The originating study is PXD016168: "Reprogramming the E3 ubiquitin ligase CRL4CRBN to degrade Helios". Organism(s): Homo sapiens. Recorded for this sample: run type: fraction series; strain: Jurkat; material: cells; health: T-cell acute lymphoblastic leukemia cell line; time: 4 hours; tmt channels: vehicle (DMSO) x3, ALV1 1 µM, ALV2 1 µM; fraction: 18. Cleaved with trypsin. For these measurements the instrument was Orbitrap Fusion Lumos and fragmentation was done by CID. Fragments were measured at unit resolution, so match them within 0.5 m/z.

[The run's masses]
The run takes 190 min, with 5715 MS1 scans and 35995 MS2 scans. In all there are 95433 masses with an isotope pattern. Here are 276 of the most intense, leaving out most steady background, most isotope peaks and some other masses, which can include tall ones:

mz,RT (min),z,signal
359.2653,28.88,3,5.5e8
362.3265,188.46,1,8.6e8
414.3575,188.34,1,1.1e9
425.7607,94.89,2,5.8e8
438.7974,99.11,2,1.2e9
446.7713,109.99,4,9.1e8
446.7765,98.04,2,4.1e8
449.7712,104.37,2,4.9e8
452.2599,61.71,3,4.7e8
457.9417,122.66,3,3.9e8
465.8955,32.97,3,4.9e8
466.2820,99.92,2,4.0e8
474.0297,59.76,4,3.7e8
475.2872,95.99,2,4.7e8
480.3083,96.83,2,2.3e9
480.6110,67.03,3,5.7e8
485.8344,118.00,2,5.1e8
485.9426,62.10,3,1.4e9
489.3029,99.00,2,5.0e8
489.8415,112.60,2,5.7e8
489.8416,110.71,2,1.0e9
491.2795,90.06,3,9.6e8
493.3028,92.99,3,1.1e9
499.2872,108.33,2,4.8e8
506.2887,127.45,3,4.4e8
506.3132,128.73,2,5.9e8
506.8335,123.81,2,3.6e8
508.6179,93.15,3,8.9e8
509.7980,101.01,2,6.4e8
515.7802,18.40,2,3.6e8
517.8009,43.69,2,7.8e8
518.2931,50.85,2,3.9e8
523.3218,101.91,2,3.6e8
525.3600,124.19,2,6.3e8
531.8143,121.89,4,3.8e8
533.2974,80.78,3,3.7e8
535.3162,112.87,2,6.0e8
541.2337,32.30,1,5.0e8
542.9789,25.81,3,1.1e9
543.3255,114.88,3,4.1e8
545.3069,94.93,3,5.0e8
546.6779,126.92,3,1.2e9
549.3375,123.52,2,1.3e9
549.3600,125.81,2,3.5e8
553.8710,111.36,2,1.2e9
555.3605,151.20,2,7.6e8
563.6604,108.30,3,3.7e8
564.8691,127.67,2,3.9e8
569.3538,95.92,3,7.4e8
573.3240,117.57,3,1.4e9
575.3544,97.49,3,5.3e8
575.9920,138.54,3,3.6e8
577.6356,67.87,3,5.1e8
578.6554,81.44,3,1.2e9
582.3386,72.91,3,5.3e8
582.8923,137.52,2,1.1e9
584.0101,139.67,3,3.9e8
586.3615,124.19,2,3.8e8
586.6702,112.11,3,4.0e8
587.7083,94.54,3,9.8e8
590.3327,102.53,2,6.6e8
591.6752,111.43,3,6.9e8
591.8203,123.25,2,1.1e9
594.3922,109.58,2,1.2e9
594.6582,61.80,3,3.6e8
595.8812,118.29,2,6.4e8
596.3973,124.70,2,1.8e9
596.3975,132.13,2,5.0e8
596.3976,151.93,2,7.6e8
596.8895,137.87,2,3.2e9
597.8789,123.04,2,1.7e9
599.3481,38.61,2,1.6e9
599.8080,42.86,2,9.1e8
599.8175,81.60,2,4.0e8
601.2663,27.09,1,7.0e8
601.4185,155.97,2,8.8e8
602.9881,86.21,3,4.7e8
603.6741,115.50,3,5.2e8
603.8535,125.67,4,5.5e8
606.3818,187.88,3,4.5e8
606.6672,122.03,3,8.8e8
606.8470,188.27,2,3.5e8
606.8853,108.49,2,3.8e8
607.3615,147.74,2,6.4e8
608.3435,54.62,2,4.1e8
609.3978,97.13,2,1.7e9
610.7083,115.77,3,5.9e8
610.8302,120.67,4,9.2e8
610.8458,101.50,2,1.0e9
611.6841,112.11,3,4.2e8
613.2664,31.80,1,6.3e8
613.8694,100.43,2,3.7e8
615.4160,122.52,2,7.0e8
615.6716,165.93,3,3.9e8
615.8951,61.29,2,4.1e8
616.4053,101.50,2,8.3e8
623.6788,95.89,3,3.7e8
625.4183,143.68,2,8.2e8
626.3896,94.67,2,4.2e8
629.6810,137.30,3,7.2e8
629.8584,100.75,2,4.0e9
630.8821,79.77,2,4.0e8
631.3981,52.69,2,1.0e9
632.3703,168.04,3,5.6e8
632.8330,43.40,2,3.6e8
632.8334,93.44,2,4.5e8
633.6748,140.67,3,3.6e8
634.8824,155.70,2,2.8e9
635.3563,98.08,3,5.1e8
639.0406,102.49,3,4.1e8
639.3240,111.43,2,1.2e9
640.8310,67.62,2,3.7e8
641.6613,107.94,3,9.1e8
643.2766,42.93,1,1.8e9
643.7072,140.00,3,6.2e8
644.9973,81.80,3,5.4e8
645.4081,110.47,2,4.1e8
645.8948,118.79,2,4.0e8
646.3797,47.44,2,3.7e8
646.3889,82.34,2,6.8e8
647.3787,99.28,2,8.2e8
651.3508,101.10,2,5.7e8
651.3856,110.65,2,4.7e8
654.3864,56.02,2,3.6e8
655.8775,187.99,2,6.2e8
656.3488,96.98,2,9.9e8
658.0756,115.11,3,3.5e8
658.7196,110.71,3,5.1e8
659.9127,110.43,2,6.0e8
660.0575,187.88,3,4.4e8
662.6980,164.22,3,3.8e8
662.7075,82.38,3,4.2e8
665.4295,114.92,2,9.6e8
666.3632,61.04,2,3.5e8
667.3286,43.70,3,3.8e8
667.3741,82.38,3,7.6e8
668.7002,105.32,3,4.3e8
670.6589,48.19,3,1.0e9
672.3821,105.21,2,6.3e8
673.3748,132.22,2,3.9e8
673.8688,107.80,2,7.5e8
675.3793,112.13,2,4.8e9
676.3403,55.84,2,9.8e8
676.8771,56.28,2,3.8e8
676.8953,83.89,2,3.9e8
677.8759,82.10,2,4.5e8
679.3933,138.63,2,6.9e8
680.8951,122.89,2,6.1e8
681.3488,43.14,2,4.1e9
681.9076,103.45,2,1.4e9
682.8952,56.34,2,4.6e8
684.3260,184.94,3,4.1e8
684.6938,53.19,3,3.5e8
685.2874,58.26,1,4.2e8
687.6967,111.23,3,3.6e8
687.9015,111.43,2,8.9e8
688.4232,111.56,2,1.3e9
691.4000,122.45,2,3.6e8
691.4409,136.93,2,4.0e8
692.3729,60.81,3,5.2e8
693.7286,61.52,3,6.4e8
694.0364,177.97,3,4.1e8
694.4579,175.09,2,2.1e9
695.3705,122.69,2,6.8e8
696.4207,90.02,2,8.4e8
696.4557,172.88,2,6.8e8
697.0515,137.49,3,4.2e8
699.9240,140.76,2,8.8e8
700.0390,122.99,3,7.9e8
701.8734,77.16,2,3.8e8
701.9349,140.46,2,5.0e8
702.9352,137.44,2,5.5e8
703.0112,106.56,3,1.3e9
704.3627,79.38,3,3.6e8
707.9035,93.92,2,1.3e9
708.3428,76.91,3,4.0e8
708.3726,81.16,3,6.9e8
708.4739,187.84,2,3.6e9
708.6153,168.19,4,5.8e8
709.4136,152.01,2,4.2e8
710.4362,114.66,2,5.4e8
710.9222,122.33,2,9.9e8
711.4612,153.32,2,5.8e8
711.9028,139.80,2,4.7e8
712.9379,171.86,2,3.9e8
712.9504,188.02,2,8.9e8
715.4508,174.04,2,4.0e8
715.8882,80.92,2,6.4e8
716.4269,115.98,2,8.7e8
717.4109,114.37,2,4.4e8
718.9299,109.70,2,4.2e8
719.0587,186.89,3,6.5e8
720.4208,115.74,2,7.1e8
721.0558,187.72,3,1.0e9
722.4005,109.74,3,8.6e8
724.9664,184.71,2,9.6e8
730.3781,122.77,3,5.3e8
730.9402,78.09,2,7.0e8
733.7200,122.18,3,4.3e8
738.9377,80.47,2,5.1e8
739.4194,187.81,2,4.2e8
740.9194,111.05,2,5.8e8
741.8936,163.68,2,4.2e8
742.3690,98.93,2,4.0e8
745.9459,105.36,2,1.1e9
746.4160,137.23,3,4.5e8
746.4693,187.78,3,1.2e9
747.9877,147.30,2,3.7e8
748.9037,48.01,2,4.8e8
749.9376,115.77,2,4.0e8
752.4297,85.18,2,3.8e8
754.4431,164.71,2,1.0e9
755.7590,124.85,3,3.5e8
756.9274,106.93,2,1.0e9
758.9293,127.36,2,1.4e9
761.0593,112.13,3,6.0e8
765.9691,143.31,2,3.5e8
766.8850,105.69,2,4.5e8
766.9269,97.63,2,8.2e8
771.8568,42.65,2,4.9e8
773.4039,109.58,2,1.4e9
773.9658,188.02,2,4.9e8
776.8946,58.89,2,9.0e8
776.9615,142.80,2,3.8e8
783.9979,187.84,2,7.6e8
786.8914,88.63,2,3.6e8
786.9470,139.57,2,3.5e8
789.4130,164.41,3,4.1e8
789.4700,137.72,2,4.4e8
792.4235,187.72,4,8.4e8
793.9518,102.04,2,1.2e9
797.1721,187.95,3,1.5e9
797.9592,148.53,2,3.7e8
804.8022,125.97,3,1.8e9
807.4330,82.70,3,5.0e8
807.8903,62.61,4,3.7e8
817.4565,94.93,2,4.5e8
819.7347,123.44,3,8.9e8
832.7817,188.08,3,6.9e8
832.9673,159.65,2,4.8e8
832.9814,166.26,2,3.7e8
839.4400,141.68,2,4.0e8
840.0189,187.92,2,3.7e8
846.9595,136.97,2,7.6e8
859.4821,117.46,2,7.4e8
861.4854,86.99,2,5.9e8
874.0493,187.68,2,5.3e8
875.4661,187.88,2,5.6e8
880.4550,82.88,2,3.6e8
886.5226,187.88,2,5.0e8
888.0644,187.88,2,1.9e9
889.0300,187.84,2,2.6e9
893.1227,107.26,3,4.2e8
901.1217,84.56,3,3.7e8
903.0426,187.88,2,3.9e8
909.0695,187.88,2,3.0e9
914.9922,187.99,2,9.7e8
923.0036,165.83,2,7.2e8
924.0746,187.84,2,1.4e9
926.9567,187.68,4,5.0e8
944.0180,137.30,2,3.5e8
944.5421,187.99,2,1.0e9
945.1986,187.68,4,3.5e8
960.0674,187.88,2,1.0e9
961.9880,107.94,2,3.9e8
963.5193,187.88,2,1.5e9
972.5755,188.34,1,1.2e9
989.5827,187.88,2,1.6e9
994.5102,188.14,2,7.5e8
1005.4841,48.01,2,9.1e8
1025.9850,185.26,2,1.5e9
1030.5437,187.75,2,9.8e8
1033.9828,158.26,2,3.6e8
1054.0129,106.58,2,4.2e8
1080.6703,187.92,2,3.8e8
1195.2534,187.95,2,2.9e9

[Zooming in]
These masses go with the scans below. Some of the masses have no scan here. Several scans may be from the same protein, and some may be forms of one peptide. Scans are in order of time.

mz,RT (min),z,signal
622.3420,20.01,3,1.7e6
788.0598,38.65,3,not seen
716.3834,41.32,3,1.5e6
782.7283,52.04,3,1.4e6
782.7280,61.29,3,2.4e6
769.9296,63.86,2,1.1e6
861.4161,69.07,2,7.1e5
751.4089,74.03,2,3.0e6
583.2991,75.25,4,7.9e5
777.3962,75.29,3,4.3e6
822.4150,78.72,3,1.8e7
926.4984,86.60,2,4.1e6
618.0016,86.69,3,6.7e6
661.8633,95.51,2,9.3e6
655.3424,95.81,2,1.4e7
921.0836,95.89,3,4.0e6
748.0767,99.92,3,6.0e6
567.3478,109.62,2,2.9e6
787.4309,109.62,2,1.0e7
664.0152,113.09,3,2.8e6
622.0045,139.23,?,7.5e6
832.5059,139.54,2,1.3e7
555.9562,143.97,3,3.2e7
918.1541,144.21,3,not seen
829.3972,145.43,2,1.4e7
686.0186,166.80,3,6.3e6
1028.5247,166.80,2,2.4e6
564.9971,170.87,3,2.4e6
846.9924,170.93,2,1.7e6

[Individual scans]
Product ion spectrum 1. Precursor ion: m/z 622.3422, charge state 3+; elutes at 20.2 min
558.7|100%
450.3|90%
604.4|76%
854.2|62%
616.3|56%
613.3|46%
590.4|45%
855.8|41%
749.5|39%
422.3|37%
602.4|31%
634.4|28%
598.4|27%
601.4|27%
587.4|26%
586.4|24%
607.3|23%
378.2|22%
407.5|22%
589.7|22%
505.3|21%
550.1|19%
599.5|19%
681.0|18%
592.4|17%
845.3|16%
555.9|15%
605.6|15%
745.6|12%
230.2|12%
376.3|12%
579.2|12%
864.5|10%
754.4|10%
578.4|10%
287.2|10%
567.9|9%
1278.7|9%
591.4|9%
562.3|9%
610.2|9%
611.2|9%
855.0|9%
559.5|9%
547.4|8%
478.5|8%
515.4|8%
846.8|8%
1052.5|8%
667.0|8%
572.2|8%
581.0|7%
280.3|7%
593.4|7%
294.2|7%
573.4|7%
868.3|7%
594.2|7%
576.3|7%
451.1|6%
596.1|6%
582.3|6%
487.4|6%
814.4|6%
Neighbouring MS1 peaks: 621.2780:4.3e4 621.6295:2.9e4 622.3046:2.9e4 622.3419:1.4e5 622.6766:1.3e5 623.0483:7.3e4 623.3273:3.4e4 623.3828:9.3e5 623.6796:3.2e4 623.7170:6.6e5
Matched peaks:
mz,ion
294.2,b1++
376.3,y1+
407.5,b3++
487.4,y2-H2O+
505.3,y2+
550.1,b6-H2O++
558.7,b6++
582.3,y8-H2O++
587.4,b1+
634.4,y3+
681.0,b8++
745.6,b9++
749.5,y4+
864.5,y5+
1052.5,y7+
1278.7,y9+
Shortlist:
  [+229.1629]-K[+229.1629]PESTDDEEK[+229.1629], secure, 99%

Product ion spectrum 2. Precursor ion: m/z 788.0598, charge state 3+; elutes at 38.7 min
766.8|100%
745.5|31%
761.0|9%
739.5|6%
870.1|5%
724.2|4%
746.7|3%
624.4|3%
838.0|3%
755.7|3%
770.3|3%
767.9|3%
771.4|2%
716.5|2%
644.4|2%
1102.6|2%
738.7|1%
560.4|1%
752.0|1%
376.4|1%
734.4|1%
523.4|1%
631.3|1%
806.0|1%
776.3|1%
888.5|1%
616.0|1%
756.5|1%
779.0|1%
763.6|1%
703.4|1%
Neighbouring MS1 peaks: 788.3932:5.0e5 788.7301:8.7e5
Matched peaks:
mz,ion
770.3,b5+
Shortlist:
  [+229.1629]-GRPMVISSGM[+15.9949]QSMDTM[+31.9898]K[+229.1629], outside chance, 25%
  [+229.1629]-GRPM[+15.9949]VISSGMQSMDTM[+31.9898]K[+229.1629], outside chance, 5%
  other, favoured, 70%

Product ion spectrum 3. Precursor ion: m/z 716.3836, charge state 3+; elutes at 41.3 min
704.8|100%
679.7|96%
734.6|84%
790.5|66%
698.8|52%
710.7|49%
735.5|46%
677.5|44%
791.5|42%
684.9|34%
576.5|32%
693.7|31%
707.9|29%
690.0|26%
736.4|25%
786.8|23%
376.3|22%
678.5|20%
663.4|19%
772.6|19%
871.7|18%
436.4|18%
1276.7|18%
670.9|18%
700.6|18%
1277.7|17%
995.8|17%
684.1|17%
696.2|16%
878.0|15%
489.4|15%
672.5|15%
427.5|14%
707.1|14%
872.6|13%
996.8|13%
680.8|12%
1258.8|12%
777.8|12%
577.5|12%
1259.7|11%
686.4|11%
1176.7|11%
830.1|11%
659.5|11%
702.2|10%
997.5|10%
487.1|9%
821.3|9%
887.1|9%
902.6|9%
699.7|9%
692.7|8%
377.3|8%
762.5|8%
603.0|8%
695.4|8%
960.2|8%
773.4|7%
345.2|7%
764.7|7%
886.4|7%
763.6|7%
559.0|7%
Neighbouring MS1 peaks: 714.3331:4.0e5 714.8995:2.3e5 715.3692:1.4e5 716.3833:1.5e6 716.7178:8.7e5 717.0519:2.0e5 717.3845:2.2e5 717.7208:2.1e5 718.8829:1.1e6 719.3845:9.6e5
Matched peaks:
mz,ion
345.2,b1+
376.3,y1+
377.3,y1+ isotope
436.4,y6++
487.1,y7++
489.4,y2+
559.0,y9++
576.5,y3+
577.5,y3+ isotope
659.5,y4-H2O+ or b5-H2O+
677.5,y4+
678.5,y4+ isotope
679.7,y12++
710.7,precursor-H2O+++
734.6,y5+
735.5,y5+ isotope
762.5,a6+
772.6,b6-H2O+
773.4,b6-H2O+ isotope
790.5,b6+
791.5,b6+ isotope
830.1,b16++
871.7,y6+
886.4,b17++
1276.7,b12+
1277.7,b12+ isotope
Shortlist:
  [+229.1629]-DSTGSLPGSGSTHGTSLK[+229.1629], secure, 99%

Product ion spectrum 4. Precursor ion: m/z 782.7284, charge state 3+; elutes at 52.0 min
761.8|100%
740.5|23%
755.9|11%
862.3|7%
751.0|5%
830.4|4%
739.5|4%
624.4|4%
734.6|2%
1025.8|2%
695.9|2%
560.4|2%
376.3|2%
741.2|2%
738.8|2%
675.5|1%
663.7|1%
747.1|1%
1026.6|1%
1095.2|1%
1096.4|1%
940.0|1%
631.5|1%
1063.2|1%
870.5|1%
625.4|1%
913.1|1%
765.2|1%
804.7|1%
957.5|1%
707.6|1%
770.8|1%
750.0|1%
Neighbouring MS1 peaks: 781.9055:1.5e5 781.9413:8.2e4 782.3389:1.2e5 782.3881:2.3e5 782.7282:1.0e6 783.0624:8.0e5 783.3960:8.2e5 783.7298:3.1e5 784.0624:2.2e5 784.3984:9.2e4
Matched peaks:
mz,ion
624.4,y3+
625.4,y3+ isotope
739.5,y4+
862.3,b14++
Shortlist:
  [+229.1629]-GRPMVISSGM[+15.9949]QSMDTM[+15.9949]K[+229.1629], uncertain, 45%
  [+229.1629]-GRPM[+15.9949]VISSGMQSMDTM[+15.9949]K[+229.1629], uncertain, 45%

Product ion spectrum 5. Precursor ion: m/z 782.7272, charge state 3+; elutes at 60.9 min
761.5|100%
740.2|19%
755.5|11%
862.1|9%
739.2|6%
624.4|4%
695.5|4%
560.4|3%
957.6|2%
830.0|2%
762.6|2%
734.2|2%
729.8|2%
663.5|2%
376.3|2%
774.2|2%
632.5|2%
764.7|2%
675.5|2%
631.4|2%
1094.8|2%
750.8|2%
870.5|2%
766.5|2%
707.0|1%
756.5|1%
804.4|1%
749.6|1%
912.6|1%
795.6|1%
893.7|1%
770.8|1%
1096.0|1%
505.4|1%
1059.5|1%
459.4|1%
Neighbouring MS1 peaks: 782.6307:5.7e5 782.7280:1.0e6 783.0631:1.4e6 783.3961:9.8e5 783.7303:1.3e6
Matched peaks:
mz,ion
376.3,y1+
624.4,y3+
695.5,b11++
739.2,b12++
862.1,b14++
957.6,y6+
Shortlist:
  [+229.1629]-GRPMVISSGM[+15.9949]QSMDTM[+15.9949]K[+229.1629], uncertain, 55%
  [+229.1629]-GRPM[+15.9949]VISSGMQSMDTM[+15.9949]K[+229.1629], uncertain, 40%

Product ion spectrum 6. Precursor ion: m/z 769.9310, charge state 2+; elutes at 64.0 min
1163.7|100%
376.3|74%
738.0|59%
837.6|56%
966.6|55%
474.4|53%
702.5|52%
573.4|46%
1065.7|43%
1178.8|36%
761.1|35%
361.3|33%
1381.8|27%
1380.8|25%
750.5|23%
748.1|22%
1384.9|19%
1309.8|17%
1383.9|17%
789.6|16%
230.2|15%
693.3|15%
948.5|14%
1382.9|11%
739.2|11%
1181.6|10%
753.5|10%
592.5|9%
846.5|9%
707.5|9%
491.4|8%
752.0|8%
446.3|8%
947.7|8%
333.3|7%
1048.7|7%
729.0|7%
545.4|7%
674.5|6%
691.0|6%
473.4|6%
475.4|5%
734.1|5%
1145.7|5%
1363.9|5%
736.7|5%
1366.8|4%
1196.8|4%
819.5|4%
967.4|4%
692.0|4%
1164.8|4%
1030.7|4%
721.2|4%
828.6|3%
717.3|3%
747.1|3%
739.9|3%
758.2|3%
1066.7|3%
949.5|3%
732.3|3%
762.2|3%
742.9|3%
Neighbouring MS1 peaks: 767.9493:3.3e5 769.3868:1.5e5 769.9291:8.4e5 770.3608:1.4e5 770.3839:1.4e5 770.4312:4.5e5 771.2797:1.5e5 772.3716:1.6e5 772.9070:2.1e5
Matched peaks:
mz,ion
333.3,a1+
361.3,b1+
376.3,y1+
446.3,a2+
473.4,y2-H2O+
474.4,b2+
475.4,b2+ isotope
491.4,y2+
545.4,a3+
573.4,b3+
592.5,y3+
674.5,a4+
693.3,y4+
702.5,b4+
750.5,y5+
761.1,precursor-H2O++
789.6,b5+
819.5,y6-H2O+
828.6,b6-H2O+
837.6,y6+
846.5,b6+
947.7,b7+
948.5,y7-H2O+
966.6,y7+
967.4,y7+ isotope
1030.7,b8-H2O+
1048.7,b8+
1065.7,y8+
1066.7,y8+ isotope
1145.7,b9-H2O+
1163.7,b9+
1164.8,b9+ isotope
1178.8,y9+
Shortlist:
  [+229.1629]-MLVESGTTDK[+229.1629], secure, 99%

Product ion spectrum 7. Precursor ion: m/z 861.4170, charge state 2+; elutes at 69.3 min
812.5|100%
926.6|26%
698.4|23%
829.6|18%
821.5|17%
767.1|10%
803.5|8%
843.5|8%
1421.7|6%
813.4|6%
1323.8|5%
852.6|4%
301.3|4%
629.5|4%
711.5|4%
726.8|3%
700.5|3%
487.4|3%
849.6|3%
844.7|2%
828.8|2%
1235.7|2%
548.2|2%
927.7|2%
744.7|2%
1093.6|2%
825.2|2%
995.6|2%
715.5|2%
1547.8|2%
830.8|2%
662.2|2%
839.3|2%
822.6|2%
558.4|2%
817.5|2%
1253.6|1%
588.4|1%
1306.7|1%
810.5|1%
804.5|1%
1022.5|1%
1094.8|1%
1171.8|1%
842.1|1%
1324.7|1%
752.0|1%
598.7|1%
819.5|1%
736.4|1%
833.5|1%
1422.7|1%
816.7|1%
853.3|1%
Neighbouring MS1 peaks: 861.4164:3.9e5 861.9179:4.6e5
Matched peaks:
mz,ion
301.3,b1+
487.4,y4+
558.4,y5+
698.4,b5-H3PO4+
700.5,y7+
711.5,y13++
812.5,precursor-H3PO4++
829.6,y8+
830.8,y8+ isotope
852.6,precursor-H2O++
926.6,y9+
927.7,y9+ isotope
1022.5,b7+
1235.7,b10+
1323.8,y13-H3PO4+
1421.7,y13+
1422.7,y13+ isotope
1547.8,b13+
Shortlist:
  [+229.1629]-APAC[+57.0215]S[+79.9663]PEAAAAQLR, secure, 98%

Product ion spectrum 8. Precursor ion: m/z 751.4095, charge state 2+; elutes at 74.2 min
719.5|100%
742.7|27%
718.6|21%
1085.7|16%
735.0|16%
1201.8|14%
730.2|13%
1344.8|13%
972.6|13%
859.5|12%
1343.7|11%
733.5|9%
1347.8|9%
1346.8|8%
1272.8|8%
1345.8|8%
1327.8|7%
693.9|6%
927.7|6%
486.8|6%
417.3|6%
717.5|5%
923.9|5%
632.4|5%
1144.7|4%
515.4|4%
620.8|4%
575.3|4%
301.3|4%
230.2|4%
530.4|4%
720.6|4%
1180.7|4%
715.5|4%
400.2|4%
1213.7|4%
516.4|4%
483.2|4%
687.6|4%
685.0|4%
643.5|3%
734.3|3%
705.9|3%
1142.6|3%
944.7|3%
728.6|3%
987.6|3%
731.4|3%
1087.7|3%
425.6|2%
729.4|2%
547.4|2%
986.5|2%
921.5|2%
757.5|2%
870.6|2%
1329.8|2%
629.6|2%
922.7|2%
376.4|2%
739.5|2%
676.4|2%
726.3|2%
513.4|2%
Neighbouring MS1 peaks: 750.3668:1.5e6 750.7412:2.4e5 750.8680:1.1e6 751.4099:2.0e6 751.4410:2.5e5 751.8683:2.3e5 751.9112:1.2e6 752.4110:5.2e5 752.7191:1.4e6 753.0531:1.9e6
Matched peaks:
mz,ion
301.3,b1+
400.2,y4-NH3+
417.3,y4+
513.4,y5-NH3+
530.4,y5+
547.4,a4+
575.3,b4+
632.4,b5+
643.5,y6+
717.5,a6+
739.5,y7-H2O+
742.7,precursor-H2O++
757.5,y7+
859.5,b7+
870.6,y8+
927.7,y9+
944.7,a8+
972.6,b8+
1085.7,b9+
1087.7,y10+
1142.6,b10+
1144.7,y11+
1201.8,y12+
1213.7,b11+
1327.8,b12+
Shortlist:
  [+229.1629]-AGGC[+57.0215]GLNLIGANR, secure, 99%

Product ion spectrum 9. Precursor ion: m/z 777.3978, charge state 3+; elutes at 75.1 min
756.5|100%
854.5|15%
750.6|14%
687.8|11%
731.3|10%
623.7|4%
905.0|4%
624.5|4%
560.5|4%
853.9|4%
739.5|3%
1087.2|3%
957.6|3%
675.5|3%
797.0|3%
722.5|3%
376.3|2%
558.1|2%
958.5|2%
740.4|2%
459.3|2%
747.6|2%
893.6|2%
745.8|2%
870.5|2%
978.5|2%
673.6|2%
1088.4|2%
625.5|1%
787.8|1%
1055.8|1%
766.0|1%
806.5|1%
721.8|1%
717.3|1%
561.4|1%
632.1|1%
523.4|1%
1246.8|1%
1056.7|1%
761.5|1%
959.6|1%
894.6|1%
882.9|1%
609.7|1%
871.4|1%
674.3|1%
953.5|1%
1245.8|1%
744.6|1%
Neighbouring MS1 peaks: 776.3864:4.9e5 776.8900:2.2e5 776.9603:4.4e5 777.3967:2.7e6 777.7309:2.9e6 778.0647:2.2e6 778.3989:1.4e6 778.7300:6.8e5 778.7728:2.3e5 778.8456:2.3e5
Matched peaks:
mz,ion
376.3,y1+
558.1,b9++
623.7,b10++
687.8,b11++
731.3,b12++
739.5,y4+
740.4,y4+ isotope
853.9,b14++
957.6,y6+
958.5,y6+ isotope
1245.8,b10+
Shortlist:
  [+229.1629]-GRPMVISSGMQSMDTM[+15.9949]K[+229.1629], secure, 99%

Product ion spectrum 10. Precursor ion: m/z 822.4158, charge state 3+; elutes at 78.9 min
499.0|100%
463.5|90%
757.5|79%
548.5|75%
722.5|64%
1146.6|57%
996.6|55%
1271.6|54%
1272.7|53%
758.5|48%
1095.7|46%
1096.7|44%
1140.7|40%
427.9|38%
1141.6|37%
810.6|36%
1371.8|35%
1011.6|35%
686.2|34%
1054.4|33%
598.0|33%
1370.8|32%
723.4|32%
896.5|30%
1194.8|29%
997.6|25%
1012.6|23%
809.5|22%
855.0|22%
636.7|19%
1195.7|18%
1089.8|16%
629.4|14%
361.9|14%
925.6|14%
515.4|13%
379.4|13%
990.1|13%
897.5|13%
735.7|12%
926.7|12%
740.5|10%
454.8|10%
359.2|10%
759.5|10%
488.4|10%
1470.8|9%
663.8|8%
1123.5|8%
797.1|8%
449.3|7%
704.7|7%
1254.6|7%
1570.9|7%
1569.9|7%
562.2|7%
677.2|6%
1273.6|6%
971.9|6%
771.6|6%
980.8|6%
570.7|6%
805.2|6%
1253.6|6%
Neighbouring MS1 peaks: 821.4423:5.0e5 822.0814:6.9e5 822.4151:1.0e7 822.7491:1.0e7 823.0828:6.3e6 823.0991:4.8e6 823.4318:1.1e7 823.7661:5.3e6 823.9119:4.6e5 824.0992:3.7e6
Matched peaks:
mz,ion
359.2,b1+ or y3+
361.9,y6++
379.4,b5++
463.5,b7++
488.4,y4+
499.0,b8++
515.4,b3+
598.0,b10++
629.4,b4+
636.7,y11++
663.8,b11++
686.2,y12++
722.5,y6+
723.4,y6+ isotope
735.7,y13++
740.5,b5-NH3+
757.5,b5+
758.5,b5+ isotope
809.5,y7+
855.0,y16++
896.5,y8+
897.5,y8+ isotope
925.6,b7+
980.8,b17-H2O++
996.6,b8+
997.6,b8+ isotope
1011.6,y9+
1012.6,y9+ isotope
1054.4,y20++ or b18++
1089.8,b19++
1095.7,b9+
1123.5,y10-NH3+
1140.7,y10+
1194.8,b10+
1195.7,b10+ isotope
1253.6,y11-H2O+
1254.6,y11-NH3+
1271.6,y11+
1272.7,y11+ isotope
1370.8,y12+
1569.9,b13+
1570.9,b13+ isotope
Shortlist:
  [+229.1629]-EGVNQPAAVVMEDSSPHEALR, secure, 99%

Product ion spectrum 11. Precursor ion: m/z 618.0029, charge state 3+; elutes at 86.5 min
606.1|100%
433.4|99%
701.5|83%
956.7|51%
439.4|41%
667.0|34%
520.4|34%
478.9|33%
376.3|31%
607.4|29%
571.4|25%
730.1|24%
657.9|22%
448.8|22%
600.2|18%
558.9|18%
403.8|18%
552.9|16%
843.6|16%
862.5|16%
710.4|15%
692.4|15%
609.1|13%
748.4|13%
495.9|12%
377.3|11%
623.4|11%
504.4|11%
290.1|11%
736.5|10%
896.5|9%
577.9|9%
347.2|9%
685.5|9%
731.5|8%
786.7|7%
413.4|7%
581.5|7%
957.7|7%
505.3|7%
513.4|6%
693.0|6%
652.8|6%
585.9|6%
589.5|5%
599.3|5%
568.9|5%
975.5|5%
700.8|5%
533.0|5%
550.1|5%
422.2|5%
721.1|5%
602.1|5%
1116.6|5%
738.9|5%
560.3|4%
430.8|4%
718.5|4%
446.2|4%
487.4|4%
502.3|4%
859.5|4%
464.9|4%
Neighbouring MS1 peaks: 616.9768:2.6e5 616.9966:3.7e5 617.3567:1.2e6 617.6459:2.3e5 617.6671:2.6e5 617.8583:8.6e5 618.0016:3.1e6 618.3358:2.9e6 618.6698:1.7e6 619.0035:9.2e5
Matched peaks:
mz,ion
376.3,y1+
377.3,y1+ isotope
413.4,b6-H2O++
422.2,b6++
433.4,y2+
448.8,y6++
478.9,b7++
502.3,y3-H2O+
520.4,y3+
558.9,b8++
571.4,b3+
589.5,y4-H2O+
607.4,y4+
623.4,b9++
657.9,b10-H2O++
667.0,b10++
685.5,b4+
701.5,b11-H2O++
710.4,b11++
718.5,y5-H2O+
730.1,b12-H2O++
736.5,y5+
738.9,b12++
786.7,b5+
843.6,b6+
896.5,y6+
956.7,b7+
957.7,b7+ isotope
1116.6,b8+
Shortlist:
  [+229.1629]-DLINTGIC[+57.0215]ESSGK[+229.1629], secure, 99%

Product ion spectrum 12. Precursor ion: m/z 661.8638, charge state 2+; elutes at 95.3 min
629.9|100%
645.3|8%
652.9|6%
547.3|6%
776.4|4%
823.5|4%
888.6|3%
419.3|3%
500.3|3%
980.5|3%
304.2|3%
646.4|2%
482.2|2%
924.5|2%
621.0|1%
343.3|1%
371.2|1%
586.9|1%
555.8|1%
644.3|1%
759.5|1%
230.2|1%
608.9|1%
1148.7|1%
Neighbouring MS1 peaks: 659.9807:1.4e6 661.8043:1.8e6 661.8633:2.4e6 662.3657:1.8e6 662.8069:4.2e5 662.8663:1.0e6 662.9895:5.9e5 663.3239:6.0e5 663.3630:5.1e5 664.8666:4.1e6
Matched peaks:
mz,ion
343.3,b1+
500.3,b3-NH3+
547.3,y4-NH3+
652.9,precursor-H2O++
759.5,b5+
888.6,b6+
980.5,y8+
1148.7,b8+
Shortlist:
  [+229.1629]-ISSELEM[+15.9949]LR, probable, 90%

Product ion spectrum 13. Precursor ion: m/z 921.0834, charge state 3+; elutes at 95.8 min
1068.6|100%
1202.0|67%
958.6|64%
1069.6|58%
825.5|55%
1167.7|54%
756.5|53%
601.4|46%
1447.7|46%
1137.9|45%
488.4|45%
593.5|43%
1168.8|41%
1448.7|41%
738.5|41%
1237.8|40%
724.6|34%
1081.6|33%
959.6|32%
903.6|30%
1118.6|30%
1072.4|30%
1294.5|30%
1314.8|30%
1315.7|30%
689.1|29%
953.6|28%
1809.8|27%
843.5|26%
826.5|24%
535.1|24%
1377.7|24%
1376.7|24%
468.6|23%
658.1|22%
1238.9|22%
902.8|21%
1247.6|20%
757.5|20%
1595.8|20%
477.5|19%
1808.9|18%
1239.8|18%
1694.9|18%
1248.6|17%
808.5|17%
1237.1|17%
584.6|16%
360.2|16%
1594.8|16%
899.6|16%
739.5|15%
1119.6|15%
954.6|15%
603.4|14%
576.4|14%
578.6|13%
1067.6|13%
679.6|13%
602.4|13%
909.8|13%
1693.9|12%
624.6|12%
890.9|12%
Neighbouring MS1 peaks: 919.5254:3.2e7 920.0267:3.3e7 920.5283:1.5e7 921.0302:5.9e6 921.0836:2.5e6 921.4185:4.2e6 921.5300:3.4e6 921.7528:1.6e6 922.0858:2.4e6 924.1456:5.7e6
Matched peaks:
mz,ion
360.2,y3+
477.5,y8++
488.4,y4+
535.1,y9++
584.6,y10++
593.5,b3+
601.4,y5+
602.4,y5+ isotope
624.6,b8++
658.1,y11++
689.1,b9++
724.6,b10++
738.5,y6+
739.5,y6+ isotope
756.5,b4+
757.5,b4+ isotope
808.5,y7-NH3+
825.5,y7+
826.5,y7+ isotope
843.5,b5+
902.8,y15++
953.6,y8+
954.6,y8+ isotope
958.6,b6+
959.6,b6+ isotope
1068.6,y9+
1069.6,y9+ isotope
1118.6,b7+
1119.6,b7+ isotope
1137.9,b17++
1167.7,y10+
1168.8,y10+ isotope
1202.0,b18++
1237.1,b19++
1247.6,b8+
1248.6,b8+ isotope
1294.5,b20++
1314.8,y11+
1315.7,y11+ isotope
1376.7,b9+
1377.7,b9+ isotope
1447.7,b10+
1448.7,b10+ isotope
1594.8,b11+
1693.9,b12+
1808.9,b13+
Shortlist:
  [+229.1629]-SFEYSDC[+57.0215]EEAFVDQSHLQANR, secure, 99%

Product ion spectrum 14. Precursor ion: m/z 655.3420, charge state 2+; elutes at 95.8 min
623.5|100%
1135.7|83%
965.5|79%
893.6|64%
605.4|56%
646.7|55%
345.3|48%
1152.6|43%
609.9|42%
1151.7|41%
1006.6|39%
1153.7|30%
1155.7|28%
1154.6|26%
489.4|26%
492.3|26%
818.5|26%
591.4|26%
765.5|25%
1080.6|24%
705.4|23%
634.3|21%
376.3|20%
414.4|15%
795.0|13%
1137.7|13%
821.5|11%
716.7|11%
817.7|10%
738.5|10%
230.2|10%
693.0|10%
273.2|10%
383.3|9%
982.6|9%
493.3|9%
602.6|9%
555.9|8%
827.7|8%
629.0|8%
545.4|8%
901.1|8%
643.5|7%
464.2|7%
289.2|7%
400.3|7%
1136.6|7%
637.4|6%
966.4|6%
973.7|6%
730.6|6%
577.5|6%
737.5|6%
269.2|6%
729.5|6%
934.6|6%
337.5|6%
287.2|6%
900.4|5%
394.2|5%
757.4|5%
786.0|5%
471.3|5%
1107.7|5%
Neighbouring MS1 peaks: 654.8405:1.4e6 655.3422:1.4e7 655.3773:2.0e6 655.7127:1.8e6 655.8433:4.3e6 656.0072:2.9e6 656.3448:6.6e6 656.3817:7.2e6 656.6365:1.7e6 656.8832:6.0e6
Matched peaks:
mz,ion
273.2,y4++
287.2,y2-NH3+
345.3,b1+
400.3,y3-NH3+
464.2,a2+
492.3,b2+
493.3,b2+ isotope
545.4,y4+
577.5,a3+
605.4,b3+
646.7,precursor-H2O++
705.4,y5+
737.5,a4+
765.5,b4+
818.5,y6+
893.6,b5+
965.5,y7+
966.4,y7+ isotope
1006.6,b6+
1107.7,a7+
1135.7,b7+
1136.6,b7+ isotope
Shortlist:
  [+229.1629]-DFLC[+57.0215]QIER, secure, 99%

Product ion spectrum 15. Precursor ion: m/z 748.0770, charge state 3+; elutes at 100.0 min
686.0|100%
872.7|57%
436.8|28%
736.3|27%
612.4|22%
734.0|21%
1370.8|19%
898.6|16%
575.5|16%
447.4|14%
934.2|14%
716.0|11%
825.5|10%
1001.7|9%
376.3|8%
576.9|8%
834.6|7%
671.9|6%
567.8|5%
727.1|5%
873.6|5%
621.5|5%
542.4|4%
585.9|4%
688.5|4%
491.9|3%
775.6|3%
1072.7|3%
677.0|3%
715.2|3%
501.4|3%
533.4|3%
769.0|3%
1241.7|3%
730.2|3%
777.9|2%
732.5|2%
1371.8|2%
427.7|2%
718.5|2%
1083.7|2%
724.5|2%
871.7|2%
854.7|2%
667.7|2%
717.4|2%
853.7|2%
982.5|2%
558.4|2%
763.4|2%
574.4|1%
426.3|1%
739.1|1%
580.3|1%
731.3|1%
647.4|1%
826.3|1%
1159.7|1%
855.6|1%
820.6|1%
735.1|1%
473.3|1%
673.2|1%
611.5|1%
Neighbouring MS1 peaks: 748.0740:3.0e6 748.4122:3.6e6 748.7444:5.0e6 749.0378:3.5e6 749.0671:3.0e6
Matched peaks:
mz,ion
376.3,y1+
436.8,y6++
447.4,y2+
491.9,b6++
501.4,y7++
542.4,b7++
575.5,y3+
576.9,b8-H2O++
585.9,b8++
612.4,b9-H2O++
621.5,b9++
677.0,b10-H2O++
686.0,b10++
688.5,y4+
769.0,b12-H2O++
775.6,y5+
777.9,b12++
825.5,b13-H2O++ or a5+
834.6,b13++
872.7,y6+
873.6,y6+ isotope
898.6,b14++
934.2,b15++
1001.7,y7+
1072.7,y8+
1159.7,y9+
1241.7,b9+
1370.8,b10+
Shortlist:
  [+229.1629]-MHILEETSAEPSLQAK[+229.1629], secure, 99%

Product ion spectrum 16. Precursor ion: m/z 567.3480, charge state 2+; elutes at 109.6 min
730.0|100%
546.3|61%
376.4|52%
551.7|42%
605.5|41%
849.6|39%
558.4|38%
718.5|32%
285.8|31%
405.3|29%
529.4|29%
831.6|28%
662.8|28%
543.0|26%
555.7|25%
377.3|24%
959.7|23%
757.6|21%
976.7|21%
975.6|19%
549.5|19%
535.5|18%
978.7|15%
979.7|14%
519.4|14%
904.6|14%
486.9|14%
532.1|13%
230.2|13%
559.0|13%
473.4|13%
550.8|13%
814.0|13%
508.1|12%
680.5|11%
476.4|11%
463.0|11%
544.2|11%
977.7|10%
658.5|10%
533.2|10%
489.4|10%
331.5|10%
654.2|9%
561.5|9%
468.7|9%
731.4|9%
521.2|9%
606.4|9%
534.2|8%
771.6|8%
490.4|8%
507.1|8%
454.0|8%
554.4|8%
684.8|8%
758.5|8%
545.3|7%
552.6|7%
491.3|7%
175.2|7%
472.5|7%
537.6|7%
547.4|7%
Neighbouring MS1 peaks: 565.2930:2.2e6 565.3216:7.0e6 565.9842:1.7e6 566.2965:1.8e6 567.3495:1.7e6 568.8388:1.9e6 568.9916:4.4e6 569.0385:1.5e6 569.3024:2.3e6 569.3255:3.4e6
Matched peaks:
mz,ion
175.2,y1+
377.3,b1+
476.4,b2+
529.4,y4+
558.4,precursor-H2O++
605.5,b3+
606.4,b3+ isotope
658.5,y5+
718.5,b4+
757.6,y6+
758.5,y6+ isotope
831.6,b5+
959.7,b6+
Shortlist:
  [+229.1629]-FVEILQR, secure, 98%

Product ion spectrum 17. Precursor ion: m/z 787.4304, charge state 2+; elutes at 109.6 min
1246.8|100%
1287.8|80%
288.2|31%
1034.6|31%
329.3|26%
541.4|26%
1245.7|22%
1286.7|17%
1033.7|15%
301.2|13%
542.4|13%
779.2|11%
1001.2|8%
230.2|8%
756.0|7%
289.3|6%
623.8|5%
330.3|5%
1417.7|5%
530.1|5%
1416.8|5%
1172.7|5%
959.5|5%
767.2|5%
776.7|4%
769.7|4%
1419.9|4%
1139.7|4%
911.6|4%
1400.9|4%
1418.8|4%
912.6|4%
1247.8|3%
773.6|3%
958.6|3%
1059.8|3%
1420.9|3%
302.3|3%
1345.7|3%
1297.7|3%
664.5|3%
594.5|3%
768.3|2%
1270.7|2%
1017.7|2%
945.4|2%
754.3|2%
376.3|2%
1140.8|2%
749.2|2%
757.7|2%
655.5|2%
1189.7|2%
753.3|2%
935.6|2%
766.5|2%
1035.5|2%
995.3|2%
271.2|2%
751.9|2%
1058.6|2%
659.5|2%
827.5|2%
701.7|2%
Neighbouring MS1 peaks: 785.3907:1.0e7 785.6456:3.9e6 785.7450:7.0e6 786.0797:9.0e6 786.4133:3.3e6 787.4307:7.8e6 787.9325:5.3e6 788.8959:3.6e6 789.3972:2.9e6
Matched peaks:
mz,ion
288.2,y2+
301.2,a1+
329.3,b1+
541.4,b3+
766.5,b5-NH3+
773.6,y6-H2O+
779.2,precursor-NH3++
911.6,b6+
1033.7,y8+
1058.6,b7+
1245.7,y10+
1286.7,b9+
Shortlist:
  [+229.1629]-VPDNQQFLDLR, secure, 98%

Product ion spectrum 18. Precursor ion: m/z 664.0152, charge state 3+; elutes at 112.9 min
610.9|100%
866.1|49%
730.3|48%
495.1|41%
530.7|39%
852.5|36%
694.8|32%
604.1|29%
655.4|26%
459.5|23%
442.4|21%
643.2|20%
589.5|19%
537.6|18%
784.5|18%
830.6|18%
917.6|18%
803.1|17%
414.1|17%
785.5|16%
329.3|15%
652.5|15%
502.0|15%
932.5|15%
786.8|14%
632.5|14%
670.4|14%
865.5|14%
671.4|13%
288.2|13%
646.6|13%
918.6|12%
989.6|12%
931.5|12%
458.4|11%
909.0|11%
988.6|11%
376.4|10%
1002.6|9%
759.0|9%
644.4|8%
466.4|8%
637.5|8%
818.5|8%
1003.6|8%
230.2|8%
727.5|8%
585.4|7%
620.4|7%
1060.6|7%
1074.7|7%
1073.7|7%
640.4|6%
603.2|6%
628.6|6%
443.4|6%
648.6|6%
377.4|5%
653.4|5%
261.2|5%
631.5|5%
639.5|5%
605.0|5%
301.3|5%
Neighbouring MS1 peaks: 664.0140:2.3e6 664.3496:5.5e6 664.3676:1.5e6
Matched peaks:
mz,ion
288.2,y2+
442.4,b2+
443.4,b2+ isotope
458.4,y4+
466.4,y8++
495.1,b7++
502.0,y9++
530.7,b8++
537.6,y10++
604.1,b9++
640.4,b4-H2O+
670.4,y6+
784.5,y7+
818.5,b5+
917.6,b6+
918.6,b6+ isotope
931.5,y8+
988.6,b7+
1002.6,y9+
1073.7,y10+
Shortlist:
  [+229.1629]-LVTDC[+57.0215]VAAM[+15.9949]NPDAVLR, secure, 99%

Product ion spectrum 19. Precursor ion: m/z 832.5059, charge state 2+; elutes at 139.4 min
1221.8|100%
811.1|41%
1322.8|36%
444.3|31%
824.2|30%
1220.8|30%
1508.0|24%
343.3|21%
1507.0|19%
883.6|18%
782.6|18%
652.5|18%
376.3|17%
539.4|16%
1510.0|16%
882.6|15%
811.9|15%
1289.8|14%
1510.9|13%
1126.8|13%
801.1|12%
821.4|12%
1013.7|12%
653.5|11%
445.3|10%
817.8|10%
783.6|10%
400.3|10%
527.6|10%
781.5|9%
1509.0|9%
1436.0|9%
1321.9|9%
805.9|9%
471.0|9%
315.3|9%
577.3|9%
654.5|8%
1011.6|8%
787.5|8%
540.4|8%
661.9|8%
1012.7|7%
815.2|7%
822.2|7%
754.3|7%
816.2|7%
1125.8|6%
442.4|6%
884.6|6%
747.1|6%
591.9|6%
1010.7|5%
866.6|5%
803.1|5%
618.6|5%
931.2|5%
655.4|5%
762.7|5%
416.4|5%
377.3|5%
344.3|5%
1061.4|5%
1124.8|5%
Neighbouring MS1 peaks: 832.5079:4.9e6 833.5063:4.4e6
Matched peaks:
mz,ion
315.3,a1+
343.3,b1+
376.3,y1+
377.3,y1+ isotope
416.4,a2+
444.3,b2+
445.3,b2+ isotope
539.4,y2+
540.4,y2+ isotope
652.5,y3+
654.5,b4+
781.5,y4+
782.6,b5+
783.6,b5+ isotope
866.6,b6-NH3+
882.6,y5+
883.6,b6+
884.6,b6+ isotope
1010.7,y6+
1125.8,b8+
1220.8,y8+
1321.9,y9+
Shortlist:
  [+229.1629]-LTPLQTELYK[+229.1629], secure, 99%

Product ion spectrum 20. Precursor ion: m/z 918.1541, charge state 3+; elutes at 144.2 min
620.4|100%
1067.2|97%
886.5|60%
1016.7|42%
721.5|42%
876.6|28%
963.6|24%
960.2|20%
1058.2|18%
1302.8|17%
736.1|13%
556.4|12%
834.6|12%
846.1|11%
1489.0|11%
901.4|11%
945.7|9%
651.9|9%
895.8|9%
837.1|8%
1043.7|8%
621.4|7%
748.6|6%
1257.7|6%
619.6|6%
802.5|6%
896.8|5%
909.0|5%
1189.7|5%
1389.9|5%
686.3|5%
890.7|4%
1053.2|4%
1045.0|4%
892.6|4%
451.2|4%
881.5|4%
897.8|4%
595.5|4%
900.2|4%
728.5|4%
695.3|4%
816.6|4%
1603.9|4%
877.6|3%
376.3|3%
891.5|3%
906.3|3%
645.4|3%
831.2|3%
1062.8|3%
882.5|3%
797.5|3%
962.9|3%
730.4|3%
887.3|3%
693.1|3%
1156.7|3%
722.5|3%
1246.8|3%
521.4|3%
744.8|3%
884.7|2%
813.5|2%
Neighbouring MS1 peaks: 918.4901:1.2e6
Matched peaks:
mz,ion
376.3,y1+
521.4,b2+
620.4,y3+ or b3+
651.9,b9++
721.5,y4+
722.5,y4+ isotope
736.1,b11-H2O++
748.6,b4+
802.5,b12++
816.6,y5-H2O+
834.6,y5+
837.1,b13-H2O++
846.1,b13++
876.6,b5+
877.6,b5+ isotope
881.5,y14-H2O++
886.5,b14-H2O++
890.7,y14++
895.8,b14++
945.7,y6-H2O+ or a6+
960.2,b15++
963.6,y6+
1016.7,b16++
1058.2,b17-H2O++ or y17-H2O++
1062.8,y7+
1067.2,y17++ or b17++
1189.7,b8+
1246.8,y9-H2O+
1302.8,b9+
1389.9,b10+
1489.0,b11+
1603.9,b12+
Shortlist:
  [+229.1629]-QYVQQPTDLSVDSVELTPM[+15.9949]K[+229.1629], secure, 99%

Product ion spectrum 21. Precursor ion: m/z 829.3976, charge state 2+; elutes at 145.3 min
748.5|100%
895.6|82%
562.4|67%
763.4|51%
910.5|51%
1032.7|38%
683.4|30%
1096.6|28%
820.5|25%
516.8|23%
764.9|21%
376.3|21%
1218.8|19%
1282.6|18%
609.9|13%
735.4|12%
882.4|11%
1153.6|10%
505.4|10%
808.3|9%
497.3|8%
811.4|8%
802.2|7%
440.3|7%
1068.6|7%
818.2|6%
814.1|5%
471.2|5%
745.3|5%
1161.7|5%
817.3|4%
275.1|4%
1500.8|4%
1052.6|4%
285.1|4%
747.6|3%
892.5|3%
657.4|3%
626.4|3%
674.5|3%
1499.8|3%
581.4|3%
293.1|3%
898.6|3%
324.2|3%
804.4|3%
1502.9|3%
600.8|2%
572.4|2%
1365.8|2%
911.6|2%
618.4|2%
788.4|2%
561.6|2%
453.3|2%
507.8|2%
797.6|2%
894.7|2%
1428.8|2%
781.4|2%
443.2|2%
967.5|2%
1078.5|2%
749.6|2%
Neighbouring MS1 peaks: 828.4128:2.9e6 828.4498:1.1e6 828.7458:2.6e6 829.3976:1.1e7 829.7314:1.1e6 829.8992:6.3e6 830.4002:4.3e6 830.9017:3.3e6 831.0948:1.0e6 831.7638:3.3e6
Matched peaks:
mz,ion
275.1,b2-H2O+
293.1,b2+
376.3,y1+
440.3,b3+
497.3,b4+
505.4,y2+
516.8,y6++
562.4,y3+
572.4,y7-H2O++
581.4,y7++
609.9,y8++
626.4,b5+
674.5,y9-H2O++
683.4,y9++
735.4,a6+
745.3,b6-H2O+
748.5,y4+
749.6,y4+ isotope
763.4,b6+
764.9,y10++
820.5,precursor-H2O++
882.4,a7+
892.5,b7-H2O+
895.6,y5+
910.5,b7+
911.6,b7+ isotope
1032.7,y6+
1068.6,a8+
1078.5,b8-H2O+
1096.6,b8+
1153.6,b9+
1161.7,y7+
1218.8,y8+
1282.6,b10+
1365.8,y9+
Shortlist:
  [+42.0106]-SYFGEHFWGEK[+229.1629], secure, 99%

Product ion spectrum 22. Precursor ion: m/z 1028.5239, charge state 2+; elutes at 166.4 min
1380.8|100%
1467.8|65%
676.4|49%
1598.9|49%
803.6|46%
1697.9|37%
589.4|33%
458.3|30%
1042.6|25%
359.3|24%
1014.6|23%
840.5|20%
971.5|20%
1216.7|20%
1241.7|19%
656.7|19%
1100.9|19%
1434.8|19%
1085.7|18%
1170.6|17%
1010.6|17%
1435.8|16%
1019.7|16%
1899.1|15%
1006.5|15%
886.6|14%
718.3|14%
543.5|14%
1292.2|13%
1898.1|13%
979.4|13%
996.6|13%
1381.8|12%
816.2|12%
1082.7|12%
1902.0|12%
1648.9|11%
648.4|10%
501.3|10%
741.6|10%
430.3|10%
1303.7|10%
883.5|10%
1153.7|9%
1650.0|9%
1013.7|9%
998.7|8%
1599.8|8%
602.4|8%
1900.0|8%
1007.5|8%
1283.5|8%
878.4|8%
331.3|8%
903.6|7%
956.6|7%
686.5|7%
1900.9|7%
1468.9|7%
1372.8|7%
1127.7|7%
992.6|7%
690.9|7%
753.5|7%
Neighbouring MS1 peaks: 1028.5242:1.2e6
Matched peaks:
mz,ion
331.3,a1+
359.3,b1+
430.3,a2+
458.3,b2+
589.4,b3+
648.4,a4+ or y6-H2O+
676.4,b4+
690.9,y13++
753.5,y7+
840.5,y8+
886.6,b6+
971.5,y9+
996.6,b7-H2O+
1014.6,b7+
1019.7,precursor-H2O++
1042.6,y10+
1085.7,b8+
1153.7,y11-NH3+
1170.6,y11+
1216.7,b9+
1303.7,b10+
1372.8,b11-H2O+
1380.8,y13+
1381.8,y13+ isotope
1467.8,y14+
1468.9,y14+ isotope
1598.9,y15+
1599.8,y15+ isotope
1697.9,y16+
Shortlist:
  [+229.1629]-EVMSPLQAMSSYTVAGR, secure, 99%

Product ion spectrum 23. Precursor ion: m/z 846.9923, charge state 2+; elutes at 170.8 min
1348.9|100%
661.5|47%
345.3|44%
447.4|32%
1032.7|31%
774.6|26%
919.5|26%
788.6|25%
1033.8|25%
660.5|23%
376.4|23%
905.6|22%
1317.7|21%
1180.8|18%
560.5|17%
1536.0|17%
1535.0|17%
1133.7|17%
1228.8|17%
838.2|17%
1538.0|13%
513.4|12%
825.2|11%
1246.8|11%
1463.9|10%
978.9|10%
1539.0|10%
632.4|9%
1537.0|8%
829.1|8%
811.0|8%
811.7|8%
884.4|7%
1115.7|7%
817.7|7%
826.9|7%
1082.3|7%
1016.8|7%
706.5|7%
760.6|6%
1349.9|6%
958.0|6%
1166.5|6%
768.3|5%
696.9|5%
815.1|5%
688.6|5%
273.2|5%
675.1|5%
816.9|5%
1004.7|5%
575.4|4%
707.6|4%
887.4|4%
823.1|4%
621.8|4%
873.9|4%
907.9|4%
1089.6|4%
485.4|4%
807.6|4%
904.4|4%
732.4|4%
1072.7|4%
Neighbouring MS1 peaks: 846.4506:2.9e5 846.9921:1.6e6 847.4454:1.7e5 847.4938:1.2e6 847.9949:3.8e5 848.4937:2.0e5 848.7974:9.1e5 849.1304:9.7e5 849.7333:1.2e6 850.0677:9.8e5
Matched peaks:
mz,ion
345.3,b1+
376.4,y1+
447.4,y2+
485.4,a3+
513.4,b3+
560.5,y3+
632.4,a4+
660.5,b4+
661.5,y4+
675.1,y10++
760.6,a5+
774.6,y5+
788.6,b5+
838.2,precursor-H2O++
905.6,y6+
919.5,b6+
1004.7,a7+
1016.8,y7-NH3+
1032.7,b7+
1115.7,b8-H2O+
1133.7,b8+
1180.8,y8+
1228.8,b9-H2O+
1246.8,b9+
1317.7,b10+
1348.9,y10+
1349.9,y10+ isotope
Shortlist:
  [+229.1629]-DPAFQMITIAK[+229.1629], secure, 99%

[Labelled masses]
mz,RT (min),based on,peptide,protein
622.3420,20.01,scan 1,[+229.1629]-K[+229.1629]PESTDDEEK[+229.1629],HERC2 (or a close relative)
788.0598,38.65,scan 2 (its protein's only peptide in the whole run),[+229.1629]-GRPMVISSGM[+15.9949]QSMDTM[+31.9898]K[+229.1629] (only a guess),"NANS, if the peptide is right (rests on one peptide)"
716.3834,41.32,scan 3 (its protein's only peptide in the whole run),[+229.1629]-DSTGSLPGSGSTHGTSLK[+229.1629],NCOA2 (rests on one peptide)
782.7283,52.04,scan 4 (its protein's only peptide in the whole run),[+229.1629]-GRPMVISSGM[+15.9949]QSMDTM[+15.9949]K[+229.1629] (site uncertain),NANS (rests on one peptide)
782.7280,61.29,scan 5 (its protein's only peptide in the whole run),[+229.1629]-GRPMVISSGM[+15.9949]QSMDTM[+15.9949]K[+229.1629] (site uncertain),NANS (rests on one peptide)
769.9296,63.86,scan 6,[+229.1629]-MLVESGTTDK[+229.1629],HERC2
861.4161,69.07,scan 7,[+229.1629]-APAC[+57.0215]S[+79.9663]PEAAAAQLR,FCHO1
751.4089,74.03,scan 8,[+229.1629]-AGGC[+57.0215]GLNLIGANR,RAD54L
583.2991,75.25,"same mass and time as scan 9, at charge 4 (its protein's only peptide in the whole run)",[+229.1629]-GRPMVISSGMQSMDTM[+15.9949]K[+229.1629],NANS (rests on one peptide)
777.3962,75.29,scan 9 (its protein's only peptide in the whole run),[+229.1629]-GRPMVISSGMQSMDTM[+15.9949]K[+229.1629],NANS (rests on one peptide)
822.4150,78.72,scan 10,[+229.1629]-EGVNQPAAVVMEDSSPHEALR,LUZP1
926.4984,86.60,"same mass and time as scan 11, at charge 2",[+229.1629]-DLINTGIC[+57.0215]ESSGK[+229.1629],HERC2
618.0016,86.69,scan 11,[+229.1629]-DLINTGIC[+57.0215]ESSGK[+229.1629],HERC2
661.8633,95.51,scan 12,[+229.1629]-ISSELEM[+15.9949]LR,LUZP1
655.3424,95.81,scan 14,[+229.1629]-DFLC[+57.0215]QIER,HERC2 (or a close relative)
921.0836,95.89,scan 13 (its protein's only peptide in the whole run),[+229.1629]-SFEYSDC[+57.0215]EEAFVDQSHLQANR,ZNF121 (rests on one peptide)
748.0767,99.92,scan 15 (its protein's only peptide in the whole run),[+229.1629]-MHILEETSAEPSLQAK[+229.1629],MRTFA (rests on one peptide)
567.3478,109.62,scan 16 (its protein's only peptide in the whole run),[+229.1629]-FVEILQR,FAN1 (rests on one peptide)
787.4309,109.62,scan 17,[+229.1629]-VPDNQQFLDLR,GTPBP2
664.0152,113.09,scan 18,[+229.1629]-LVTDC[+57.0215]VAAM[+15.9949]NPDAVLR,BPNT1
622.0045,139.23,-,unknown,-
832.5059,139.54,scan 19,[+229.1629]-LTPLQTELYK[+229.1629],RAD54L
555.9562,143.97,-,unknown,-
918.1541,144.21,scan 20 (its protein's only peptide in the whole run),[+229.1629]-QYVQQPTDLSVDSVELTPM[+15.9949]K[+229.1629],HYCC2 (rests on one peptide)
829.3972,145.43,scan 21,[+42.0106]-SYFGEHFWGEK[+229.1629],FCHO1
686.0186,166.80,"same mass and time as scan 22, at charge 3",[+229.1629]-EVMSPLQAMSSYTVAGR,NLN
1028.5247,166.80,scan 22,[+229.1629]-EVMSPLQAMSSYTVAGR,NLN
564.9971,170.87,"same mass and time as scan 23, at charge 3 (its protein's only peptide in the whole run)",[+229.1629]-DPAFQMITIAK[+229.1629],STXBP4 (rests on one peptide)
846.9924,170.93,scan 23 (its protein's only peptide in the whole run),[+229.1629]-DPAFQMITIAK[+229.1629],STXBP4 (rests on one peptide)

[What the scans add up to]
- Scans 1, 6, 11 and 14: 4 peptides of E3 ubiquitin-protein ligase HERC2 (HERC2, O95714). These scans cover residues 991-1003, 1407-1414, 1562-1571 and 1999-2008 of its 4834 residues. 2 of the peptides could also come from a close relative.
- Scans 7 and 21: 2 peptides of F-BAR domain only protein 1 (FCHO1, O14526). These scans cover residues 2-12 and 368-381 of its 889 residues.
- Scans 8 and 19: 2 peptides of DNA repair and recombination protein RAD54-like (RAD54L, Q92698). These scans cover residues 416-425 and 575-587 of its 747 residues.
- Scans 10 and 12: 2 peptides of Leucine zipper protein 1 (LUZP1, Q86V48). These scans cover residues 151-159 and 625-645 of its 1076 residues.